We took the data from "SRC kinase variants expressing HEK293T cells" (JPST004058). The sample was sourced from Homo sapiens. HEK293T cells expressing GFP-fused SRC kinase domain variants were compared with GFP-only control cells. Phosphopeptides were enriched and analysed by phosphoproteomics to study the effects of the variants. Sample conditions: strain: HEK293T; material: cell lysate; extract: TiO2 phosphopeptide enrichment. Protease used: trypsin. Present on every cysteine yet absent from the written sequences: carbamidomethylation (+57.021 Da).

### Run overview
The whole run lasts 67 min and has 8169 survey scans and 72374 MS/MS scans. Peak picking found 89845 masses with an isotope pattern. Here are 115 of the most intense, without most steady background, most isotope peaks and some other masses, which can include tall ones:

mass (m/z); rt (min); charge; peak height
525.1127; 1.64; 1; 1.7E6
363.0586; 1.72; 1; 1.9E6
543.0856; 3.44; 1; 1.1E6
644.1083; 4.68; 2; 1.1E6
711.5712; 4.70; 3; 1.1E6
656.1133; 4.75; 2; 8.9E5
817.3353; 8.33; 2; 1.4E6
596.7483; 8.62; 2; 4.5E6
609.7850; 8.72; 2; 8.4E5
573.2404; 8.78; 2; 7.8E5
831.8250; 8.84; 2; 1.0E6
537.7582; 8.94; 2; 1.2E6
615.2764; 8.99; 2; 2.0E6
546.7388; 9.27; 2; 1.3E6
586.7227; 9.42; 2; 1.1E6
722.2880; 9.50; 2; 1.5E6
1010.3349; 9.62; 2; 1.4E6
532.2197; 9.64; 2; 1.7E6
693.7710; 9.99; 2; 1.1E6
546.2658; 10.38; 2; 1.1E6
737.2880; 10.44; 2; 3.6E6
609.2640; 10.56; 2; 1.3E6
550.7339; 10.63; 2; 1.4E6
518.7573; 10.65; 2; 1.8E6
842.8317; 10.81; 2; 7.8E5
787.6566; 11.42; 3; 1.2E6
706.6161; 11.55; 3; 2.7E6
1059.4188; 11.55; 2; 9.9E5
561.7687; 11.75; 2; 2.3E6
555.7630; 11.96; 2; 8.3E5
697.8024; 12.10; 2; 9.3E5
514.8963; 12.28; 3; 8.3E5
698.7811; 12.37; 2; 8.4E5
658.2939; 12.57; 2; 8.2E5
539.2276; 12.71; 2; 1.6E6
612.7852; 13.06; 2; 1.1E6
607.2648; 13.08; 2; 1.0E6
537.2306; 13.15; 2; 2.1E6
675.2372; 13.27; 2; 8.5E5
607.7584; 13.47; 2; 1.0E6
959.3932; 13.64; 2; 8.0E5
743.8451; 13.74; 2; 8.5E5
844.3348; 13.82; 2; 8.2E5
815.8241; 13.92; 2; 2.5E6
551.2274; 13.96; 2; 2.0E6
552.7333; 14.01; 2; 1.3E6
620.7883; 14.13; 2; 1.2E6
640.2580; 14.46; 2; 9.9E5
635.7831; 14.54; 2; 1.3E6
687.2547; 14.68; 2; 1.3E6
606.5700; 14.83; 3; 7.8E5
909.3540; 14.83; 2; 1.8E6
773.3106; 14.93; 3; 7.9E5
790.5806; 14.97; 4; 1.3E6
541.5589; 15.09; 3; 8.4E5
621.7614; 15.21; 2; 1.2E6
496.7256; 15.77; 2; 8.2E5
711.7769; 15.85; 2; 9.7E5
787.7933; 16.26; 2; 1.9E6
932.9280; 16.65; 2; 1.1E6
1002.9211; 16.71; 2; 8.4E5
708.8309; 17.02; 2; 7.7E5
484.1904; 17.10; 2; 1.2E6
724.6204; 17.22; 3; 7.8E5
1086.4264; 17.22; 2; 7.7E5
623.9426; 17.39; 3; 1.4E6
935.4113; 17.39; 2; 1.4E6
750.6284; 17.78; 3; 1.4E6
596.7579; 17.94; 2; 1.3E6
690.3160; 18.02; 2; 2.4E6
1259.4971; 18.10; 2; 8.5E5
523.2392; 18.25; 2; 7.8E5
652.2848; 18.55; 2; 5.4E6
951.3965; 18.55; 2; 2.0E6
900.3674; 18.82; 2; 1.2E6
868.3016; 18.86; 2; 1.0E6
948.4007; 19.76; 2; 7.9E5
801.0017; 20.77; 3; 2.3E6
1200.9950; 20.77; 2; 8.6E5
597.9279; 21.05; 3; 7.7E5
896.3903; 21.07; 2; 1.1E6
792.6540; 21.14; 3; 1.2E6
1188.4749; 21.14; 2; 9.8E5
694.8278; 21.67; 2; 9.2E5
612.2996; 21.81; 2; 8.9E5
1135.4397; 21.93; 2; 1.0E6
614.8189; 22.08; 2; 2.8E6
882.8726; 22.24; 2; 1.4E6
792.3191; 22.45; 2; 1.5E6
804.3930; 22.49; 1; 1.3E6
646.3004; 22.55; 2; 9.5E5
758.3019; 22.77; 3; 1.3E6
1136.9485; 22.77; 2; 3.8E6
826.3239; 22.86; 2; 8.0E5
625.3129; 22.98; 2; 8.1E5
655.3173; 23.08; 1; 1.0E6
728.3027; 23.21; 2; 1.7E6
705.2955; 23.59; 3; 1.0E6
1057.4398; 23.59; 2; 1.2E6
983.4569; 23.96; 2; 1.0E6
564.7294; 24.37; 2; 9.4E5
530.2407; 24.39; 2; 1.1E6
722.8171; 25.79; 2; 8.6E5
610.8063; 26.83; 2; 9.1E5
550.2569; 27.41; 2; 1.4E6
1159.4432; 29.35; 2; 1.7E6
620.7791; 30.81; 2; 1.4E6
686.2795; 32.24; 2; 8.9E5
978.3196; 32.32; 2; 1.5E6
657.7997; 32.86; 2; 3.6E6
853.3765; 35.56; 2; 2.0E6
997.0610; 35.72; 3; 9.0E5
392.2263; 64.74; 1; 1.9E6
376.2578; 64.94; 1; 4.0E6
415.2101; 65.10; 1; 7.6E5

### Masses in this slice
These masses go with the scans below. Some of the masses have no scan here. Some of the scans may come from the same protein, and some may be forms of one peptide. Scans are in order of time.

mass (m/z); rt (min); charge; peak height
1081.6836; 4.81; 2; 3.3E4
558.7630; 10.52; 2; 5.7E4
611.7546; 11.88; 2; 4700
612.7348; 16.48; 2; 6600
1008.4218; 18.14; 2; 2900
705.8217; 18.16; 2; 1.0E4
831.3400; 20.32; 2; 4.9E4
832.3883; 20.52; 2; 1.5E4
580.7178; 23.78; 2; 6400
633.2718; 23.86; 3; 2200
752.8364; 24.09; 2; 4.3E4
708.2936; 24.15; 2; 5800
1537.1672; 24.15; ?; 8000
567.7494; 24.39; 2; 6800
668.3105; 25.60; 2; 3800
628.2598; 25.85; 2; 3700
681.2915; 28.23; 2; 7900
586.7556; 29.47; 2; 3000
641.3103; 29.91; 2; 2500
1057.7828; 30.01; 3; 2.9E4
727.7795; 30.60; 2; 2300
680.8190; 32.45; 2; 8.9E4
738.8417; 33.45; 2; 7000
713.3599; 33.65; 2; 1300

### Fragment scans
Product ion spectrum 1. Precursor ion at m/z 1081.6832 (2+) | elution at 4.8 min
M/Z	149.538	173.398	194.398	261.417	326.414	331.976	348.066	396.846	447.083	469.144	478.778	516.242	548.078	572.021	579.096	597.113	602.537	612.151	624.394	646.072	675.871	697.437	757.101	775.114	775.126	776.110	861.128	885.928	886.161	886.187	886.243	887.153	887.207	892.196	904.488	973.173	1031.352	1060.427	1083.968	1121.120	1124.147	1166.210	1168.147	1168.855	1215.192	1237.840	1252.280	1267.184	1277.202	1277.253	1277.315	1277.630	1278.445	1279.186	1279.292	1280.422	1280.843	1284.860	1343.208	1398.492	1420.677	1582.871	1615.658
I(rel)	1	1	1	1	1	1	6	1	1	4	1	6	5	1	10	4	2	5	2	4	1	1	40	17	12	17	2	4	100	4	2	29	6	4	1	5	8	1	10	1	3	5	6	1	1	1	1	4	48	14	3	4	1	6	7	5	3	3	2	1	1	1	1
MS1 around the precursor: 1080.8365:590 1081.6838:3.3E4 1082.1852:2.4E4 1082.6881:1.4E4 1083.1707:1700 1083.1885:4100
Annotation: nothing assigned
Best hit: unknown

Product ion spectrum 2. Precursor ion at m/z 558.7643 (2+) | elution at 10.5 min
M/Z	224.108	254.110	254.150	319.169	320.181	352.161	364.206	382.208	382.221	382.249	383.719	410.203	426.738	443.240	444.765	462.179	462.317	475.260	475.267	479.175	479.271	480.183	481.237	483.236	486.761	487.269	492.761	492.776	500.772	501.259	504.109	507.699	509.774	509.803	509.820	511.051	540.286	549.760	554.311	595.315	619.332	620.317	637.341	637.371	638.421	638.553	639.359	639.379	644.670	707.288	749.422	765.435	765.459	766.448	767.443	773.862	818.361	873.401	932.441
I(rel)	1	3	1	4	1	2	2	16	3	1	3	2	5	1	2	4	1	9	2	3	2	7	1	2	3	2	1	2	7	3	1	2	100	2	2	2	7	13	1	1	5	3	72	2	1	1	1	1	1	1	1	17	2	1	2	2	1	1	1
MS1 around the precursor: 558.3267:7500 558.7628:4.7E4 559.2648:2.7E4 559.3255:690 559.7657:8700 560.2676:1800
Annotation:
m/z 254.110: b3-H3PO4+
m/z 319.169: y6++
m/z 382.208: b4-H3PO4+
m/z 426.738: y8++
m/z 443.240: y4+
m/z 462.179: b4-H2O+
m/z 475.267: y9++
m/z 480.183: b4+
m/z 509.774: prec-H3PO4++
m/z 540.286: y5+
m/z 549.760: prec-H2O++
m/z 620.317: y6-NH3+
m/z 637.341: y6+
m/z 765.435: y7+
Best hit: S(ph)PSKPPGPNR
Est. probability: 99%

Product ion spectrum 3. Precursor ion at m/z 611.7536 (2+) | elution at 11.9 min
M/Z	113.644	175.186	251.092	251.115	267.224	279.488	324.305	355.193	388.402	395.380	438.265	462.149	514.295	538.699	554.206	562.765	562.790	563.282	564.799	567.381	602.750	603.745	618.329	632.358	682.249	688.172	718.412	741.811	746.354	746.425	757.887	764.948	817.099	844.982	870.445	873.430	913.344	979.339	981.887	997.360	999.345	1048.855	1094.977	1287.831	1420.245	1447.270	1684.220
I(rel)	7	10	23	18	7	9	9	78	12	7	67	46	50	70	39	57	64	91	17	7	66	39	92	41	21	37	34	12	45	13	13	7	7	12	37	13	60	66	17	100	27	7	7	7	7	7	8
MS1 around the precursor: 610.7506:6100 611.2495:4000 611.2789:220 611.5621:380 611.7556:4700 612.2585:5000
Annotation:
m/z 355.193: b3+
m/z 538.699: b8++
m/z 562.765: prec-H3PO4++
m/z 602.750: prec-H2O++
m/z 682.249: y4+
m/z 913.344: b7+
m/z 979.339: y7-H2O+
m/z 997.360: y7+
Best hit: PKEDAY(ph)EYK
Est. probability: 60%
Alternative assignments: PKEDAYEY(ph)K, probability 35%
Localization is not certain.

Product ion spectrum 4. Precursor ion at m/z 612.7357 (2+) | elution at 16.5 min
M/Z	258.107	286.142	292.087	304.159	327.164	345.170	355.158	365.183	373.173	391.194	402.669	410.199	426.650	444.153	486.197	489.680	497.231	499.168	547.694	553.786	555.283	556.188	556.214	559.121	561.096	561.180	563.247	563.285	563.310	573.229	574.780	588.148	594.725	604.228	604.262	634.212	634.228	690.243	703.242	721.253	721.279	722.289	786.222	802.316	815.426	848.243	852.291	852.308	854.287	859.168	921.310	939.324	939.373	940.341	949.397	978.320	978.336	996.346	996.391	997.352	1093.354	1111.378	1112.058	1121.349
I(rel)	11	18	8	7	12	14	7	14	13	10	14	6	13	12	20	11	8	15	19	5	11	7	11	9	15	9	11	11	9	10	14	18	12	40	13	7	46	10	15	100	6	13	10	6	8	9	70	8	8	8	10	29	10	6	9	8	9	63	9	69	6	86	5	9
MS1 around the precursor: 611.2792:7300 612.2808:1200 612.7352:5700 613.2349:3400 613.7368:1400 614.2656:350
Annotation:
m/z 286.142: b3+
m/z 304.159: y2+
m/z 355.158: b4-H2O+
m/z 373.173: b4+
m/z 391.194: y3+
m/z 426.650: y6++
m/z 486.197: b5-H2O+
m/z 489.680: y8-H2O++
m/z 556.188: y9++
m/z 573.229: b6-H2O+
m/z 604.228: prec-NH3++
m/z 634.228: y4+
m/z 703.242: y5-H2O+
m/z 721.253: y5+
m/z 852.291: y6+
m/z 921.310: b8+
m/z 939.324: y7+
m/z 978.336: y8-H2O+
m/z 996.346: y8+
m/z 997.352: y8+ 13C
m/z 1093.354: y9-H2O+
m/z 1111.378: y9+
Best hit: LDGSMSY(ph)SER
Est. probability: 99%

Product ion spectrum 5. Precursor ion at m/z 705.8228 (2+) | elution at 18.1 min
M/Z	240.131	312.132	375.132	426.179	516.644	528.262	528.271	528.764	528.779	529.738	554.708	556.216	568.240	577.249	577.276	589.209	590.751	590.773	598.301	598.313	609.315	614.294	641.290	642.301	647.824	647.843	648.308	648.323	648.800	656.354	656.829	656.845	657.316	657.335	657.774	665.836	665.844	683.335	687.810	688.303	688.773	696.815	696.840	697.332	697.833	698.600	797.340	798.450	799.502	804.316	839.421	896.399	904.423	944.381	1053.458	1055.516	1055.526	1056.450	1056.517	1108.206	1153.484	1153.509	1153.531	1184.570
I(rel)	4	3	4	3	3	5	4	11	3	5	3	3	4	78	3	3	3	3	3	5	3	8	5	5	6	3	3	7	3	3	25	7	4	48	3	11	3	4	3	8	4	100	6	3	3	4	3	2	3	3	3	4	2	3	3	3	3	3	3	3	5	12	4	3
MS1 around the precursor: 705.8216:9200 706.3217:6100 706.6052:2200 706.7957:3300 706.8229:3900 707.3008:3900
Annotation:
m/z 240.131: b2-H2O+
m/z 528.262: y10-H3PO4++
m/z 568.240: b10++
m/z 577.249: y10++
m/z 614.294: b5+
m/z 641.290: y11++
m/z 656.829: prec-H3PO4++
m/z 696.815: prec-H2O++
m/z 797.340: y7+
m/z 896.399: y8+
m/z 1055.516: y10-H3PO4+
m/z 1056.450: y9+
m/z 1056.517: y10-H3PO4+ 13C
m/z 1153.484: y10+
Best hit: EKPCVS(ph)PTVGEK
Est. probability: 80%
Alternative assignments: EKPCVSPT(ph)VGEK, probability 20%
Localization is not certain.

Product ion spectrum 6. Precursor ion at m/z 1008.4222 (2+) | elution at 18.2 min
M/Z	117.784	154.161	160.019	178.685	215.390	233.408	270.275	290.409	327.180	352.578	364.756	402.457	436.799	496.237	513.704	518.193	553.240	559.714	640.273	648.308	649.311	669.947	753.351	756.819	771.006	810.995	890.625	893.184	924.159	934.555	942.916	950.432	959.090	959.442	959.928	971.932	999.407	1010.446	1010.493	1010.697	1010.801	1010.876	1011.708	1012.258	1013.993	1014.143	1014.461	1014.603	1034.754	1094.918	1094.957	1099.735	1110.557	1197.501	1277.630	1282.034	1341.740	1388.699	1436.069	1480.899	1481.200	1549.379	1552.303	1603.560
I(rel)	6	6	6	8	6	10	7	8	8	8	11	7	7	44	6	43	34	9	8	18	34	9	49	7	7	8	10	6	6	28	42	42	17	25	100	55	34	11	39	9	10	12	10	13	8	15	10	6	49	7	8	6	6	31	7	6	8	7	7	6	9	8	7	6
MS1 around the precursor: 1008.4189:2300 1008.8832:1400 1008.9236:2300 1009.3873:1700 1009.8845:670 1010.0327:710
Annotation:
m/z 496.237: y4+
m/z 553.240: b6-H2O+
m/z 753.351: y6+
m/z 959.442: b10+
m/z 999.407: prec-H2O++
Best hit: GSSQPNLSTSHS(ph)EQEYGK
Est. probability: 40%
Alternative assignments: GSSQPNLSTS(ph)HSEQEYGK, probability 10%; GSSQPNLS(ph)TSHSEQEYGK, probability 5%; none of these, probability 45%
Localization is not certain.

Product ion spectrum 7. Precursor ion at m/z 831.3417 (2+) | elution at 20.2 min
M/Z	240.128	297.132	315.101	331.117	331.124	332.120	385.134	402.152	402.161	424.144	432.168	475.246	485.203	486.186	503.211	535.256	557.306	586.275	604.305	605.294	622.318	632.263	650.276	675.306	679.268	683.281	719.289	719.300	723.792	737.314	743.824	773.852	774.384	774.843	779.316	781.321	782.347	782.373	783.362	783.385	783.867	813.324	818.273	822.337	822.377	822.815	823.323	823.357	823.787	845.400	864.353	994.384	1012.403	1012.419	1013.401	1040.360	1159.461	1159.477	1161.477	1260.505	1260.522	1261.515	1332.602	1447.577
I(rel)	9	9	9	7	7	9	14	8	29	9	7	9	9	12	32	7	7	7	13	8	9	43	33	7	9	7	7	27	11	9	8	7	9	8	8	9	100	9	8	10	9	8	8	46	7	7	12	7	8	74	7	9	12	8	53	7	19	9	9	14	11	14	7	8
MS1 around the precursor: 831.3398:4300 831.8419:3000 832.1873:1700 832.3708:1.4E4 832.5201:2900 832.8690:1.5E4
Annotation:
m/z 331.124: b3+
m/z 385.134: b4-NH3+
m/z 402.161: b4+
m/z 475.246: y4+
m/z 485.203: b5-H2O+
m/z 486.186: b5-NH3+
m/z 503.211: b5+
m/z 586.275: y5-H2O+
m/z 604.305: y5+
m/z 632.263: b6-H2O+
m/z 650.276: b6+
m/z 719.300: b7-H3PO4+
m/z 723.792: y13++
m/z 779.316: y14-NH3++
m/z 782.347: prec-H3PO4++
m/z 822.337: prec-H2O++
m/z 822.815: prec-NH3++
m/z 823.323: prec-NH3++ 13C
m/z 845.400: y8+
m/z 994.384: y9-H2O+
m/z 1012.403: y9+
m/z 1040.360: b10-H2O+
m/z 1159.461: y10+
m/z 1260.522: y11+
m/z 1261.515: y11+ 13C
Best hit: SQDATFS(ph)PGSEQAEK
Est. probability: 98%

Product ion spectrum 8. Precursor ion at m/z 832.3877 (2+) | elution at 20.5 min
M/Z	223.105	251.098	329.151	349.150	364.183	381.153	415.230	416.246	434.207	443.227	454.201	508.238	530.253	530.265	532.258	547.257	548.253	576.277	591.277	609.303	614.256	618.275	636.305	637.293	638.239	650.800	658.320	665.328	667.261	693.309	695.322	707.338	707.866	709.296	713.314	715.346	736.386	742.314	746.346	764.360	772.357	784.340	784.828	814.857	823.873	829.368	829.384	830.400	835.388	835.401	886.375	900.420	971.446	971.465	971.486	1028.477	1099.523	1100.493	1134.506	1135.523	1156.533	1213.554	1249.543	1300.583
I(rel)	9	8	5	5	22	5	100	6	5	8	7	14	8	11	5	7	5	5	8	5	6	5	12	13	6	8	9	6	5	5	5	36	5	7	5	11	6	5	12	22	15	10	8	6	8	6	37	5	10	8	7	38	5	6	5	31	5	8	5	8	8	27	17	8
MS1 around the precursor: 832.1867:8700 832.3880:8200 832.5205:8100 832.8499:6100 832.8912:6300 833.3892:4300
Annotation:
m/z 223.105: a2+
m/z 251.098: b2+
m/z 364.183: b3+
m/z 415.230: y4+
m/z 508.238: b5+
m/z 530.253: y5+
m/z 547.257: b6-H2O+
m/z 636.305: b7+
m/z 650.800: y17++
m/z 658.320: y7+
m/z 665.328: a8+
m/z 693.309: b8+
m/z 707.338: y18++
m/z 715.346: y8+
m/z 746.346: b9-H2O+
m/z 764.360: b9+
m/z 772.357: y9+
m/z 823.873: prec-NH3++
m/z 829.384: y10+
m/z 835.388: b10+
m/z 900.420: y11+
m/z 971.446: y12+
m/z 1028.477: y13+
m/z 1099.523: y14+
m/z 1134.506: b15+
m/z 1156.533: y15+
m/z 1213.554: y16+
m/z 1249.543: b16+
m/z 1300.583: y17+
Best hit: SYLSGGAGAAGGGGADPGNK
Est. probability: 99%

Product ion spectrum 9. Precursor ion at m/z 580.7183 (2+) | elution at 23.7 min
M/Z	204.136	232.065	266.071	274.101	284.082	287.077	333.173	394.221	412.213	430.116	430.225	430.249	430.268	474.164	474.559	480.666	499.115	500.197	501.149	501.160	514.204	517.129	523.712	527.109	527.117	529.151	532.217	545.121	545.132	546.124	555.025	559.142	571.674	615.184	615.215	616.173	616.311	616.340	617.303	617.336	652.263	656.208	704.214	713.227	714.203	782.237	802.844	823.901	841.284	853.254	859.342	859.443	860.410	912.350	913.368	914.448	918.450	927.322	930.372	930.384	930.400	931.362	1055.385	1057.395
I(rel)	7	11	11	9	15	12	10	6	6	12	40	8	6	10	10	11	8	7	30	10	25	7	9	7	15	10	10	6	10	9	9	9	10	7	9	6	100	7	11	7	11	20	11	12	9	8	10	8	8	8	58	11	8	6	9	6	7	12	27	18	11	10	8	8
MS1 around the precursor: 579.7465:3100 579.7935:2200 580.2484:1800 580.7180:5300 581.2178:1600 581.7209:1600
Annotation:
m/z 204.136: y2+
m/z 274.101: a3+
m/z 333.173: y3+
m/z 412.213: y4-H2O+
m/z 430.225: y4+
m/z 514.204: y8-H2O++
m/z 527.117: b4-H2O+
m/z 545.132: b4+
m/z 616.311: y5+
m/z 859.342: y6+
m/z 912.350: y7-H2O+
m/z 930.372: y7+
Best hit: DDAY(ph)WPEGK
Est. probability: 99%

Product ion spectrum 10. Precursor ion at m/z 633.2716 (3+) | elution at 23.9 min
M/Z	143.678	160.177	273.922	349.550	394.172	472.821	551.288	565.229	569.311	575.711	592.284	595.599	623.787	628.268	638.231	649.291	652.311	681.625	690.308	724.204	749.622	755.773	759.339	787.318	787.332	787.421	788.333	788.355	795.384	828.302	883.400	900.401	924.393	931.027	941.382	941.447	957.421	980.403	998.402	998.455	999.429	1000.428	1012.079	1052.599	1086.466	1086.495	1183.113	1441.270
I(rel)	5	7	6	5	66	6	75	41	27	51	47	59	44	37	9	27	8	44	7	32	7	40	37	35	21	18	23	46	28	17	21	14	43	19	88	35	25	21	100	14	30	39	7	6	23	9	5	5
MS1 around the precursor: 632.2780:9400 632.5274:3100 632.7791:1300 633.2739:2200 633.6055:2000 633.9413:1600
Annotation:
m/z 569.311: y4+
m/z 787.318: b6+
m/z 900.401: b7+
m/z 941.382: y6+
m/z 957.421: b8+
m/z 998.402: y7+
m/z 1086.466: b9+
Best hit: DQREEELGEY(ph)YMKK
Est. probability: 80%
Alternative assignments: DQREEELGEYY(ph)MKK, probability 10%
Localization is not certain.

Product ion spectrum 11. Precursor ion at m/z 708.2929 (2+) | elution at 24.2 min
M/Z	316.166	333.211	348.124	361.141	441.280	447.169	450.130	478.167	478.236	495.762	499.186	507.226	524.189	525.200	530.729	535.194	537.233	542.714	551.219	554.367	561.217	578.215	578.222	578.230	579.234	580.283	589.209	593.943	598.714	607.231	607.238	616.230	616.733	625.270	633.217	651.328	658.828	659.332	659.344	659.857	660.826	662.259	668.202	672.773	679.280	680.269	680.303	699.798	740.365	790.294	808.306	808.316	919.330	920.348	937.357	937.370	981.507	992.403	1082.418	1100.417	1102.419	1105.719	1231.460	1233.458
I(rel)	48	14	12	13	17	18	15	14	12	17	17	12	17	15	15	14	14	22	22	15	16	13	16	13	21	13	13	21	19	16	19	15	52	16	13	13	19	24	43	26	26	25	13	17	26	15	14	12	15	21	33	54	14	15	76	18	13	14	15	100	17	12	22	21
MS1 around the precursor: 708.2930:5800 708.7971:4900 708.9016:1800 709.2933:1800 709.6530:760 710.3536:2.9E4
Annotation:
m/z 316.166: b3+
m/z 578.222: y4+
m/z 607.231: y9-H2O++
m/z 616.230: y9++
m/z 672.773: y10++
m/z 679.280: y5+
m/z 790.294: y6-H2O+
m/z 808.316: y6+
m/z 919.330: y7-H2O+
m/z 937.357: y7+
m/z 1082.418: y8-H2O+
m/z 1100.417: y8+
m/z 1231.460: y9+
Best hit: AIMYEETTY(ph)SK
Est. probability: 99%

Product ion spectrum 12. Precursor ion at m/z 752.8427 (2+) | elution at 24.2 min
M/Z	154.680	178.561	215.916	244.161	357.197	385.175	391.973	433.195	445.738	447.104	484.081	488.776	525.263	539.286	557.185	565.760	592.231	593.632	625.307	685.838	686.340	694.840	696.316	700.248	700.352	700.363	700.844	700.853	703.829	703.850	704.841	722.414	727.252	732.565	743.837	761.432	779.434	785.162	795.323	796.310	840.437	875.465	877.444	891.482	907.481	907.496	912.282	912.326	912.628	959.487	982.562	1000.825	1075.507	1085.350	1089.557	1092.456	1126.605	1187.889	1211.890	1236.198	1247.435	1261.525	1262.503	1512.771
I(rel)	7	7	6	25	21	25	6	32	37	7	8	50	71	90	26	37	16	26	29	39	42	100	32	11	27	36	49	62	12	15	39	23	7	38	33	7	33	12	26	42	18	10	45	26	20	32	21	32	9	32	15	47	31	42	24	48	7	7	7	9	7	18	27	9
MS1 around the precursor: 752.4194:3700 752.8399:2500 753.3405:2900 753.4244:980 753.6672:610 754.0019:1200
Annotation:
m/z 244.161: y2+
m/z 445.738: y8-NH3++
m/z 539.286: y10-H3PO4++
m/z 696.316: y12++
m/z 703.850: prec-H3PO4++
m/z 722.414: y6+
m/z 743.837: prec-H2O++
m/z 761.432: y7-H2O+
m/z 779.434: y7+
m/z 907.496: y8+
m/z 912.282: b8+
m/z 1261.525: b11+
Best hit: (ac)-ATDTS(ph)QGELVHPK
Est. probability: 65%
Alternative assignments: (ac)-ATDT(ph)SQGELVHPK, probability 30%
Localization is not certain.

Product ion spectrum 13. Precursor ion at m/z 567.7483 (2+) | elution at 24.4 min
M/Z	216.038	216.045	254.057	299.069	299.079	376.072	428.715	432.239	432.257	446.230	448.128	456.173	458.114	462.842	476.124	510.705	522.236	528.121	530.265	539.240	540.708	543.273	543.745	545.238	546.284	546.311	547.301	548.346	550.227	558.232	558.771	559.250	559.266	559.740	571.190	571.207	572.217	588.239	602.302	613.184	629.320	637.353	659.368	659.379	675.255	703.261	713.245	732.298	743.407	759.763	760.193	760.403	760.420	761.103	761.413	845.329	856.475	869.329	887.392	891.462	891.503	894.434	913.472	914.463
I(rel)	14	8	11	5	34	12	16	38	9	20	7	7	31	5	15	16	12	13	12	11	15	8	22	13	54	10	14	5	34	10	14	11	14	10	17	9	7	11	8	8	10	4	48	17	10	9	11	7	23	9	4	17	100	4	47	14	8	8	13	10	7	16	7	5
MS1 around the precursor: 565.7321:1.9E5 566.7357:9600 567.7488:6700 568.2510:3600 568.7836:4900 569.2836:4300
Annotation:
m/z 216.045: a1+
m/z 432.239: y4+
m/z 446.230: y8++
m/z 448.128: a3+
m/z 458.114: b3-H2O+
m/z 476.124: b3+
m/z 546.284: y5+
m/z 571.207: b4-H2O+
m/z 659.368: y6+
m/z 675.255: a5+
m/z 703.261: b5+
m/z 743.407: y7-NH3+
m/z 760.420: y7+
m/z 869.329: b7-H2O+
m/z 891.462: y8+
Best hit: Y(ph)MTLNPSTK
Est. probability: 99%

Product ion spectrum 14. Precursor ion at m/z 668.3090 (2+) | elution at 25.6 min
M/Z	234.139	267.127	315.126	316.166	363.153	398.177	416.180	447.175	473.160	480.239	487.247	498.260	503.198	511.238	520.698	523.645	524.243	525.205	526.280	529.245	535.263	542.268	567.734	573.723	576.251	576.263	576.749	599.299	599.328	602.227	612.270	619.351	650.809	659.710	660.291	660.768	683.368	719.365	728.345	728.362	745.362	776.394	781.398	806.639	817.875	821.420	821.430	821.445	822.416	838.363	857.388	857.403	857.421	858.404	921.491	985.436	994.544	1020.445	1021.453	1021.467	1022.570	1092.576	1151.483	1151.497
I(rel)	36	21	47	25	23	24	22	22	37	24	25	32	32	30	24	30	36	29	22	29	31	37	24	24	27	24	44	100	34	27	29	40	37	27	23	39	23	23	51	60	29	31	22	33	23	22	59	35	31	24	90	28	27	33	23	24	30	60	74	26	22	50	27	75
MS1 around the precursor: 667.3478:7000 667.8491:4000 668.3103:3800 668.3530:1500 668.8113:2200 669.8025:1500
Relative to scan 11, this peptide measures about 79.97 Da lighter. Shared peaks include that scan's b3+. Shifted by that mass: that scan's y4+ to 498.260, y5+ to 599.299, y6+ to 728.345, y7+ to 857.388, y8+ to 1020.445.
Annotation:
m/z 316.166: b3+
m/z 480.239: y4-H2O+
m/z 498.260: y4+
m/z 567.734: y9-NH3++
m/z 576.251: y9++
m/z 599.299: y5+
m/z 728.345: y6+
m/z 838.363: b7+
m/z 857.388: y7+
m/z 1020.445: y8+
m/z 1021.453: y8+ 13C
m/z 1151.497: y9+
Best hit: AIMYEETTYSK
Est. probability: 99%

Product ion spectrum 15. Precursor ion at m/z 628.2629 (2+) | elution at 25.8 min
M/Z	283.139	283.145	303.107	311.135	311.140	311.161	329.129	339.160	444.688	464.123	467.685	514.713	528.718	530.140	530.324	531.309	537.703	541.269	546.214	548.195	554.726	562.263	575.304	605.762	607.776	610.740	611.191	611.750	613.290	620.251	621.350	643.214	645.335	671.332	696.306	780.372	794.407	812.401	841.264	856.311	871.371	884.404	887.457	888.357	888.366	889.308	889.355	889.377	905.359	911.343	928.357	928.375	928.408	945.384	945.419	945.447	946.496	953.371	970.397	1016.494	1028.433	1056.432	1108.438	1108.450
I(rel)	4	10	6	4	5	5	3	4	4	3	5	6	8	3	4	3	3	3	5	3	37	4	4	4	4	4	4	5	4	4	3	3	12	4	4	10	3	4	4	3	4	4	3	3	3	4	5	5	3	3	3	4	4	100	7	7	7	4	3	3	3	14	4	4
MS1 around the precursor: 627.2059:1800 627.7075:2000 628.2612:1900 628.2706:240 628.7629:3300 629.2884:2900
Annotation:
m/z 283.145: a2+
m/z 311.140: b2+
m/z 444.688: y6++
m/z 464.123: int(YGY(ph))
m/z 546.214: y8-NH3++
m/z 554.726: y8++
m/z 611.191: b4+
m/z 645.335: y5+
m/z 888.357: y6+
m/z 928.357: y7-NH3+
m/z 945.384: y7+
m/z 1108.450: y8+
Best hit: FYGY(ph)DNLQR
Est. probability: 99%

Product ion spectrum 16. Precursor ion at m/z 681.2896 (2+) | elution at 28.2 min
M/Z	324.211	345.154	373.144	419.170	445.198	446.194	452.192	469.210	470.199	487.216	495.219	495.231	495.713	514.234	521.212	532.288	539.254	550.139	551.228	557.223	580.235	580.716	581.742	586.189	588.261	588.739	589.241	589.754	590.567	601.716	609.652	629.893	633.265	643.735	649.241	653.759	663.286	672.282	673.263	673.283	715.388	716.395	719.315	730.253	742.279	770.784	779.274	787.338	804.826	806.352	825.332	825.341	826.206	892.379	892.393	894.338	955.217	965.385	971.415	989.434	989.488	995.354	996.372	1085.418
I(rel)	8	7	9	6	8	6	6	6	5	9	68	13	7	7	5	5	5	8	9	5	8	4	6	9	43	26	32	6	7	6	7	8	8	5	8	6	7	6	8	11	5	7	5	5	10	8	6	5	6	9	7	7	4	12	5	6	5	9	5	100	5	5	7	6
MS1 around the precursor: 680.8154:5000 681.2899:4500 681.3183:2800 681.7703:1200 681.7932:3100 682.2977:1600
Annotation:
m/z 345.154: a3+
m/z 373.144: b3+
m/z 452.192: b4-H2O+
m/z 470.199: b4+
m/z 495.219: y9++
m/z 586.189: int(PSSAY(ph))
m/z 588.261: y10++
m/z 672.282: prec-H2O++
m/z 787.338: y7-H2O+
m/z 892.379: y8+
m/z 971.415: y9-H2O+
m/z 989.434: y9+
Best hit: EGWPSSAY(ph)GVTK
Est. probability: 85%
Alternative assignments: none of these, probability 15%

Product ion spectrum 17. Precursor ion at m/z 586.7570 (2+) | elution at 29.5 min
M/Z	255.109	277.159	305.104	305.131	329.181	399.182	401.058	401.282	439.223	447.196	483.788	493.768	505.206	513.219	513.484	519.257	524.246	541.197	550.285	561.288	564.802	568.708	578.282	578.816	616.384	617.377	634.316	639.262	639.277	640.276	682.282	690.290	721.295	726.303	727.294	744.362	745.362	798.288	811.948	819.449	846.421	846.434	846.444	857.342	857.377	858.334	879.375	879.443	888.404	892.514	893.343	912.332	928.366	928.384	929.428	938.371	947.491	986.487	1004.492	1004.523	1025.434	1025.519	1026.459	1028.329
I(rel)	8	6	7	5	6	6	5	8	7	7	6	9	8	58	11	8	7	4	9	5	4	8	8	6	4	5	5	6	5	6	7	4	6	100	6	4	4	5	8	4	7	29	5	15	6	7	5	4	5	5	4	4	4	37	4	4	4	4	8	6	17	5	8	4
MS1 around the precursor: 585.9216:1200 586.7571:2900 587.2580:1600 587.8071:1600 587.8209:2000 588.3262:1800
Annotation:
m/z 513.219: y9++
m/z 524.246: y4+
m/z 639.277: y5+
m/z 726.303: y6+
m/z 857.342: y7+
m/z 928.384: y8+
m/z 1025.434: y9+
Best hit: FPAMSDAYDR
Est. probability: 99%

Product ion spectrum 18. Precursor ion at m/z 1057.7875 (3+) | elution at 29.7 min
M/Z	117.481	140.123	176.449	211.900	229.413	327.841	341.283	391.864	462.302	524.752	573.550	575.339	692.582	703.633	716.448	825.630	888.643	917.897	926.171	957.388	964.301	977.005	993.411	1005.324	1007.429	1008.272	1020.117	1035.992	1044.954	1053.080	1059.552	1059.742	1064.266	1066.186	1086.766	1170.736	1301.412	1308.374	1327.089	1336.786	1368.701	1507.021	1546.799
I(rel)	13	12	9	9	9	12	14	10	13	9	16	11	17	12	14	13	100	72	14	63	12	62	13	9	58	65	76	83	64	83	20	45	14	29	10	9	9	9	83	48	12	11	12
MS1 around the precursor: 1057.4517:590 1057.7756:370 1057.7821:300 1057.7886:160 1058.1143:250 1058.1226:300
Annotation: nothing assigned
Best hit: none found

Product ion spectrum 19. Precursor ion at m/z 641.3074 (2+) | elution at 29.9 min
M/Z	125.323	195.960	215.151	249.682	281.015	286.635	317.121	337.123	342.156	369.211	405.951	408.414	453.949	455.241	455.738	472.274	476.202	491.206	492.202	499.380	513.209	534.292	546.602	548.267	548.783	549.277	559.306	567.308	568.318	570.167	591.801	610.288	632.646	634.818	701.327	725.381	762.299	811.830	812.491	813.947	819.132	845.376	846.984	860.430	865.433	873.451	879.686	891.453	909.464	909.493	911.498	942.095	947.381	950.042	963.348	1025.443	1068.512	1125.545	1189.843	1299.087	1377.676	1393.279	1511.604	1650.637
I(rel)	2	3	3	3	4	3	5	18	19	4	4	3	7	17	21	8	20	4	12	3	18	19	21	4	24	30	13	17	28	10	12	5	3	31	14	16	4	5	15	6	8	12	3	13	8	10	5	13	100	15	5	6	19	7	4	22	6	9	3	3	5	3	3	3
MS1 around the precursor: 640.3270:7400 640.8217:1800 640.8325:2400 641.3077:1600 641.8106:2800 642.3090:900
Relative to scan 16, this peptide measures about 79.96 Da lighter. Shifted by that mass, divided by the ion's charge: that scan's y9+ to 909.464, y9++ to 455.241, y10++ to 548.267.
Annotation:
m/z 455.241: y9++
m/z 548.267: y10++
m/z 567.308: y5+
m/z 725.381: y7+
m/z 891.453: y9-H2O+
m/z 909.464: y9+
Best hit: EGWPSSAYGVTK
Est. probability: 90%

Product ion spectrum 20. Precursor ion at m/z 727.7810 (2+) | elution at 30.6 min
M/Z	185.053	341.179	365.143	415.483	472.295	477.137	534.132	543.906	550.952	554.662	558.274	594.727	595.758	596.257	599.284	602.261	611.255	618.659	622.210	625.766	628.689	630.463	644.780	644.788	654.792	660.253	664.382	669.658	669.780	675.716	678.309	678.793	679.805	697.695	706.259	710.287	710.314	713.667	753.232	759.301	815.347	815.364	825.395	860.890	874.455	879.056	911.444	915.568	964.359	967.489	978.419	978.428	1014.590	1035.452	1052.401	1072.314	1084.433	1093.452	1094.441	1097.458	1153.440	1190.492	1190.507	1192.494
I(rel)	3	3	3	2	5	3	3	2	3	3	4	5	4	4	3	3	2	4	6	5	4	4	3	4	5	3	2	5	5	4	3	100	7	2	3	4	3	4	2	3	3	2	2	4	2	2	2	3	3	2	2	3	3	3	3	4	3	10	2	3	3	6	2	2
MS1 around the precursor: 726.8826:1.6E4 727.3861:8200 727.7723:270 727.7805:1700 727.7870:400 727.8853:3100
Annotation:
m/z 477.137: b4+
m/z 595.758: y10++
m/z 596.257: y10++ 13C
m/z 599.284: y5+
m/z 678.793: prec-H3PO4++
m/z 710.314: y6-H2O+
m/z 815.364: y7+
m/z 978.428: y8+
m/z 1052.401: b9-H3PO4+
m/z 1093.452: y9+
m/z 1190.507: y10+
Best hit: S(ph)PPDYSEYMTGK
Est. probability: 85%
Alternative assignments: none of these, probability 15%

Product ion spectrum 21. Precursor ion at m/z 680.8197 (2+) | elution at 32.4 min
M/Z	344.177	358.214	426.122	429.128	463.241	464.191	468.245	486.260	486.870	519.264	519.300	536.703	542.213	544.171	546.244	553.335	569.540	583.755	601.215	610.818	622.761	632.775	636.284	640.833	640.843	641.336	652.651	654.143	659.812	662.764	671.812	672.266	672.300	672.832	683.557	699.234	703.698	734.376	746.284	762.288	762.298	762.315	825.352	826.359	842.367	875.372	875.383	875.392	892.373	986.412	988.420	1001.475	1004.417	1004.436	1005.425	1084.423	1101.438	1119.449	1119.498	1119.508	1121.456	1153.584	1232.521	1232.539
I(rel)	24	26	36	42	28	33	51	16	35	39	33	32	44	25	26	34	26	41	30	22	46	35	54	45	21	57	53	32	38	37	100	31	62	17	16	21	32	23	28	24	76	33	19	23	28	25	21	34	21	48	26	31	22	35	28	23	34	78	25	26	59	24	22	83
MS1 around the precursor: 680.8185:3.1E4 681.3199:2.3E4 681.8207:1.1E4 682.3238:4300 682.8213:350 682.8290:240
Annotation:
m/z 344.177: y2-NH3+
m/z 468.245: b4-H2O+
m/z 486.260: b4+
m/z 519.264: y4+
m/z 671.812: prec-H2O++
m/z 672.300: prec-NH3++
m/z 762.298: y5+
m/z 825.352: b6-NH3+
m/z 842.367: b6+
m/z 875.383: y6+
m/z 986.412: y7-H2O+
m/z 1004.417: y7+
m/z 1101.438: y8-H2O+
m/z 1119.449: y8+
m/z 1232.539: y9+
Best hit: KLDELY(ph)GTWR
Est. probability: 99%

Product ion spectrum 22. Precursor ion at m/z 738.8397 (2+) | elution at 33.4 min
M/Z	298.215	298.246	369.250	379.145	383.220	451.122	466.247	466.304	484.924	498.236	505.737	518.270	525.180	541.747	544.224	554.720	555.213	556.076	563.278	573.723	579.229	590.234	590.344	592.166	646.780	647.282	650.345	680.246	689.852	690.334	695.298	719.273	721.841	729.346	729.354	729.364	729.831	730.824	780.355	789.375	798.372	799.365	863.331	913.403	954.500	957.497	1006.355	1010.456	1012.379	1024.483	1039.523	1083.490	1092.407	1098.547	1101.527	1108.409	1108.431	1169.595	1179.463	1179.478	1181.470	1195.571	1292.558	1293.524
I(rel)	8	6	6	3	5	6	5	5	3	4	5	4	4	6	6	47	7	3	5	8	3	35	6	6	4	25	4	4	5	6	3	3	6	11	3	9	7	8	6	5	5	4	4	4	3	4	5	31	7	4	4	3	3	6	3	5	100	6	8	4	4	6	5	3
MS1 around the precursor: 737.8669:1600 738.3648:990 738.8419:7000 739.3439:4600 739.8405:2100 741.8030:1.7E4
Annotation: nothing assigned
Best hit: unassigned

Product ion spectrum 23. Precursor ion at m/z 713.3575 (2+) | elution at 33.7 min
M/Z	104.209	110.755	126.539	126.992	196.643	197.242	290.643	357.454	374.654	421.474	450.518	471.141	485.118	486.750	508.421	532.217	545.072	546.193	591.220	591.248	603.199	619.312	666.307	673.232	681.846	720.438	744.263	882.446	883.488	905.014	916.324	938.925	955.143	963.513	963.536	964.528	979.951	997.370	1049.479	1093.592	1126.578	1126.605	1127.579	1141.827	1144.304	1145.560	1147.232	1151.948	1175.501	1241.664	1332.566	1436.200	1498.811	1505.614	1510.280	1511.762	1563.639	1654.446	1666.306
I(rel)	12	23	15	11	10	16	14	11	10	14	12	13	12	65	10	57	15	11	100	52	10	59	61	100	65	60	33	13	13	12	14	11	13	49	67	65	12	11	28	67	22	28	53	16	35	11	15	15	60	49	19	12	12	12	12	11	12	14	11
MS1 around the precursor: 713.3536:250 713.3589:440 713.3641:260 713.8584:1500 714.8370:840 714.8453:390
Annotation:
m/z 720.438: y6+
m/z 963.536: y8+
m/z 1126.578: y9+
Best hit: ANNYNEAVYLVR
Est. probability: 65%
Alternative assignments: none of these, probability 35%

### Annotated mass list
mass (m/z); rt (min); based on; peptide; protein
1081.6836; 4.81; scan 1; not assigned; -
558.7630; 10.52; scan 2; S(ph)PSKPPGPNR; RREB1
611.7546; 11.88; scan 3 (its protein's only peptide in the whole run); PKEDAY(ph)EYK (site uncertain); MPHOSPH10 (rests on one peptide)
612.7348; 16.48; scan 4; LDGSMSY(ph)SER; HELLS
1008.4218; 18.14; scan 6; GSSQPNLSTSHS(ph)EQEYGK (only a guess); EPN2 (or a close relative), if the peptide is right
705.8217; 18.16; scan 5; EKPCVS(ph)PTVGEK (site uncertain); CRYBG3
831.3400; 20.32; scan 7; SQDATFS(ph)PGSEQAEK; ZC3HC1
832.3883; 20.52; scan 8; SYLSGGAGAAGGGGADPGNK; YY1
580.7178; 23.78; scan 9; DDAY(ph)WPEGK; SAFB2
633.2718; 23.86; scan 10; DQREEELGEY(ph)YMKK (site uncertain); SUPT5H
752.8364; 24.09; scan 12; (ac)-ATDTS(ph)QGELVHPK (site uncertain); HP1BP3
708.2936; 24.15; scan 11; AIMYEETTY(ph)SK; MSH6
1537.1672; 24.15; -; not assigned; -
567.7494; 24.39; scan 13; Y(ph)MTLNPSTK; BAZ1B
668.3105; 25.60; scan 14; AIMYEETTYSK; MSH6
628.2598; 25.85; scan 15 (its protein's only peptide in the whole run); FYGY(ph)DNLQR; HOXD8 (rests on one peptide)
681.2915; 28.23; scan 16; EGWPSSAY(ph)GVTK; CBR1
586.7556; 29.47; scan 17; FPAMSDAYDR; PNP
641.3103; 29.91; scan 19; EGWPSSAYGVTK; CBR1
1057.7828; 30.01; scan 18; not assigned; -
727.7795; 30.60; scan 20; S(ph)PPDYSEYMTGK; YY1
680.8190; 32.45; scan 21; KLDELY(ph)GTWR; RPL4
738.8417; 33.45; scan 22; not assigned; -
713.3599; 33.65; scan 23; ANNYNEAVYLVR (uncertain); NCBP1, if the peptide is right

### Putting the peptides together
- Scans 8 and 20: 2 peptides of Transcriptional repressor protein YY1 (YY1, P25490). These scans cover residues 184-203 and 247-258 of its 414 residues.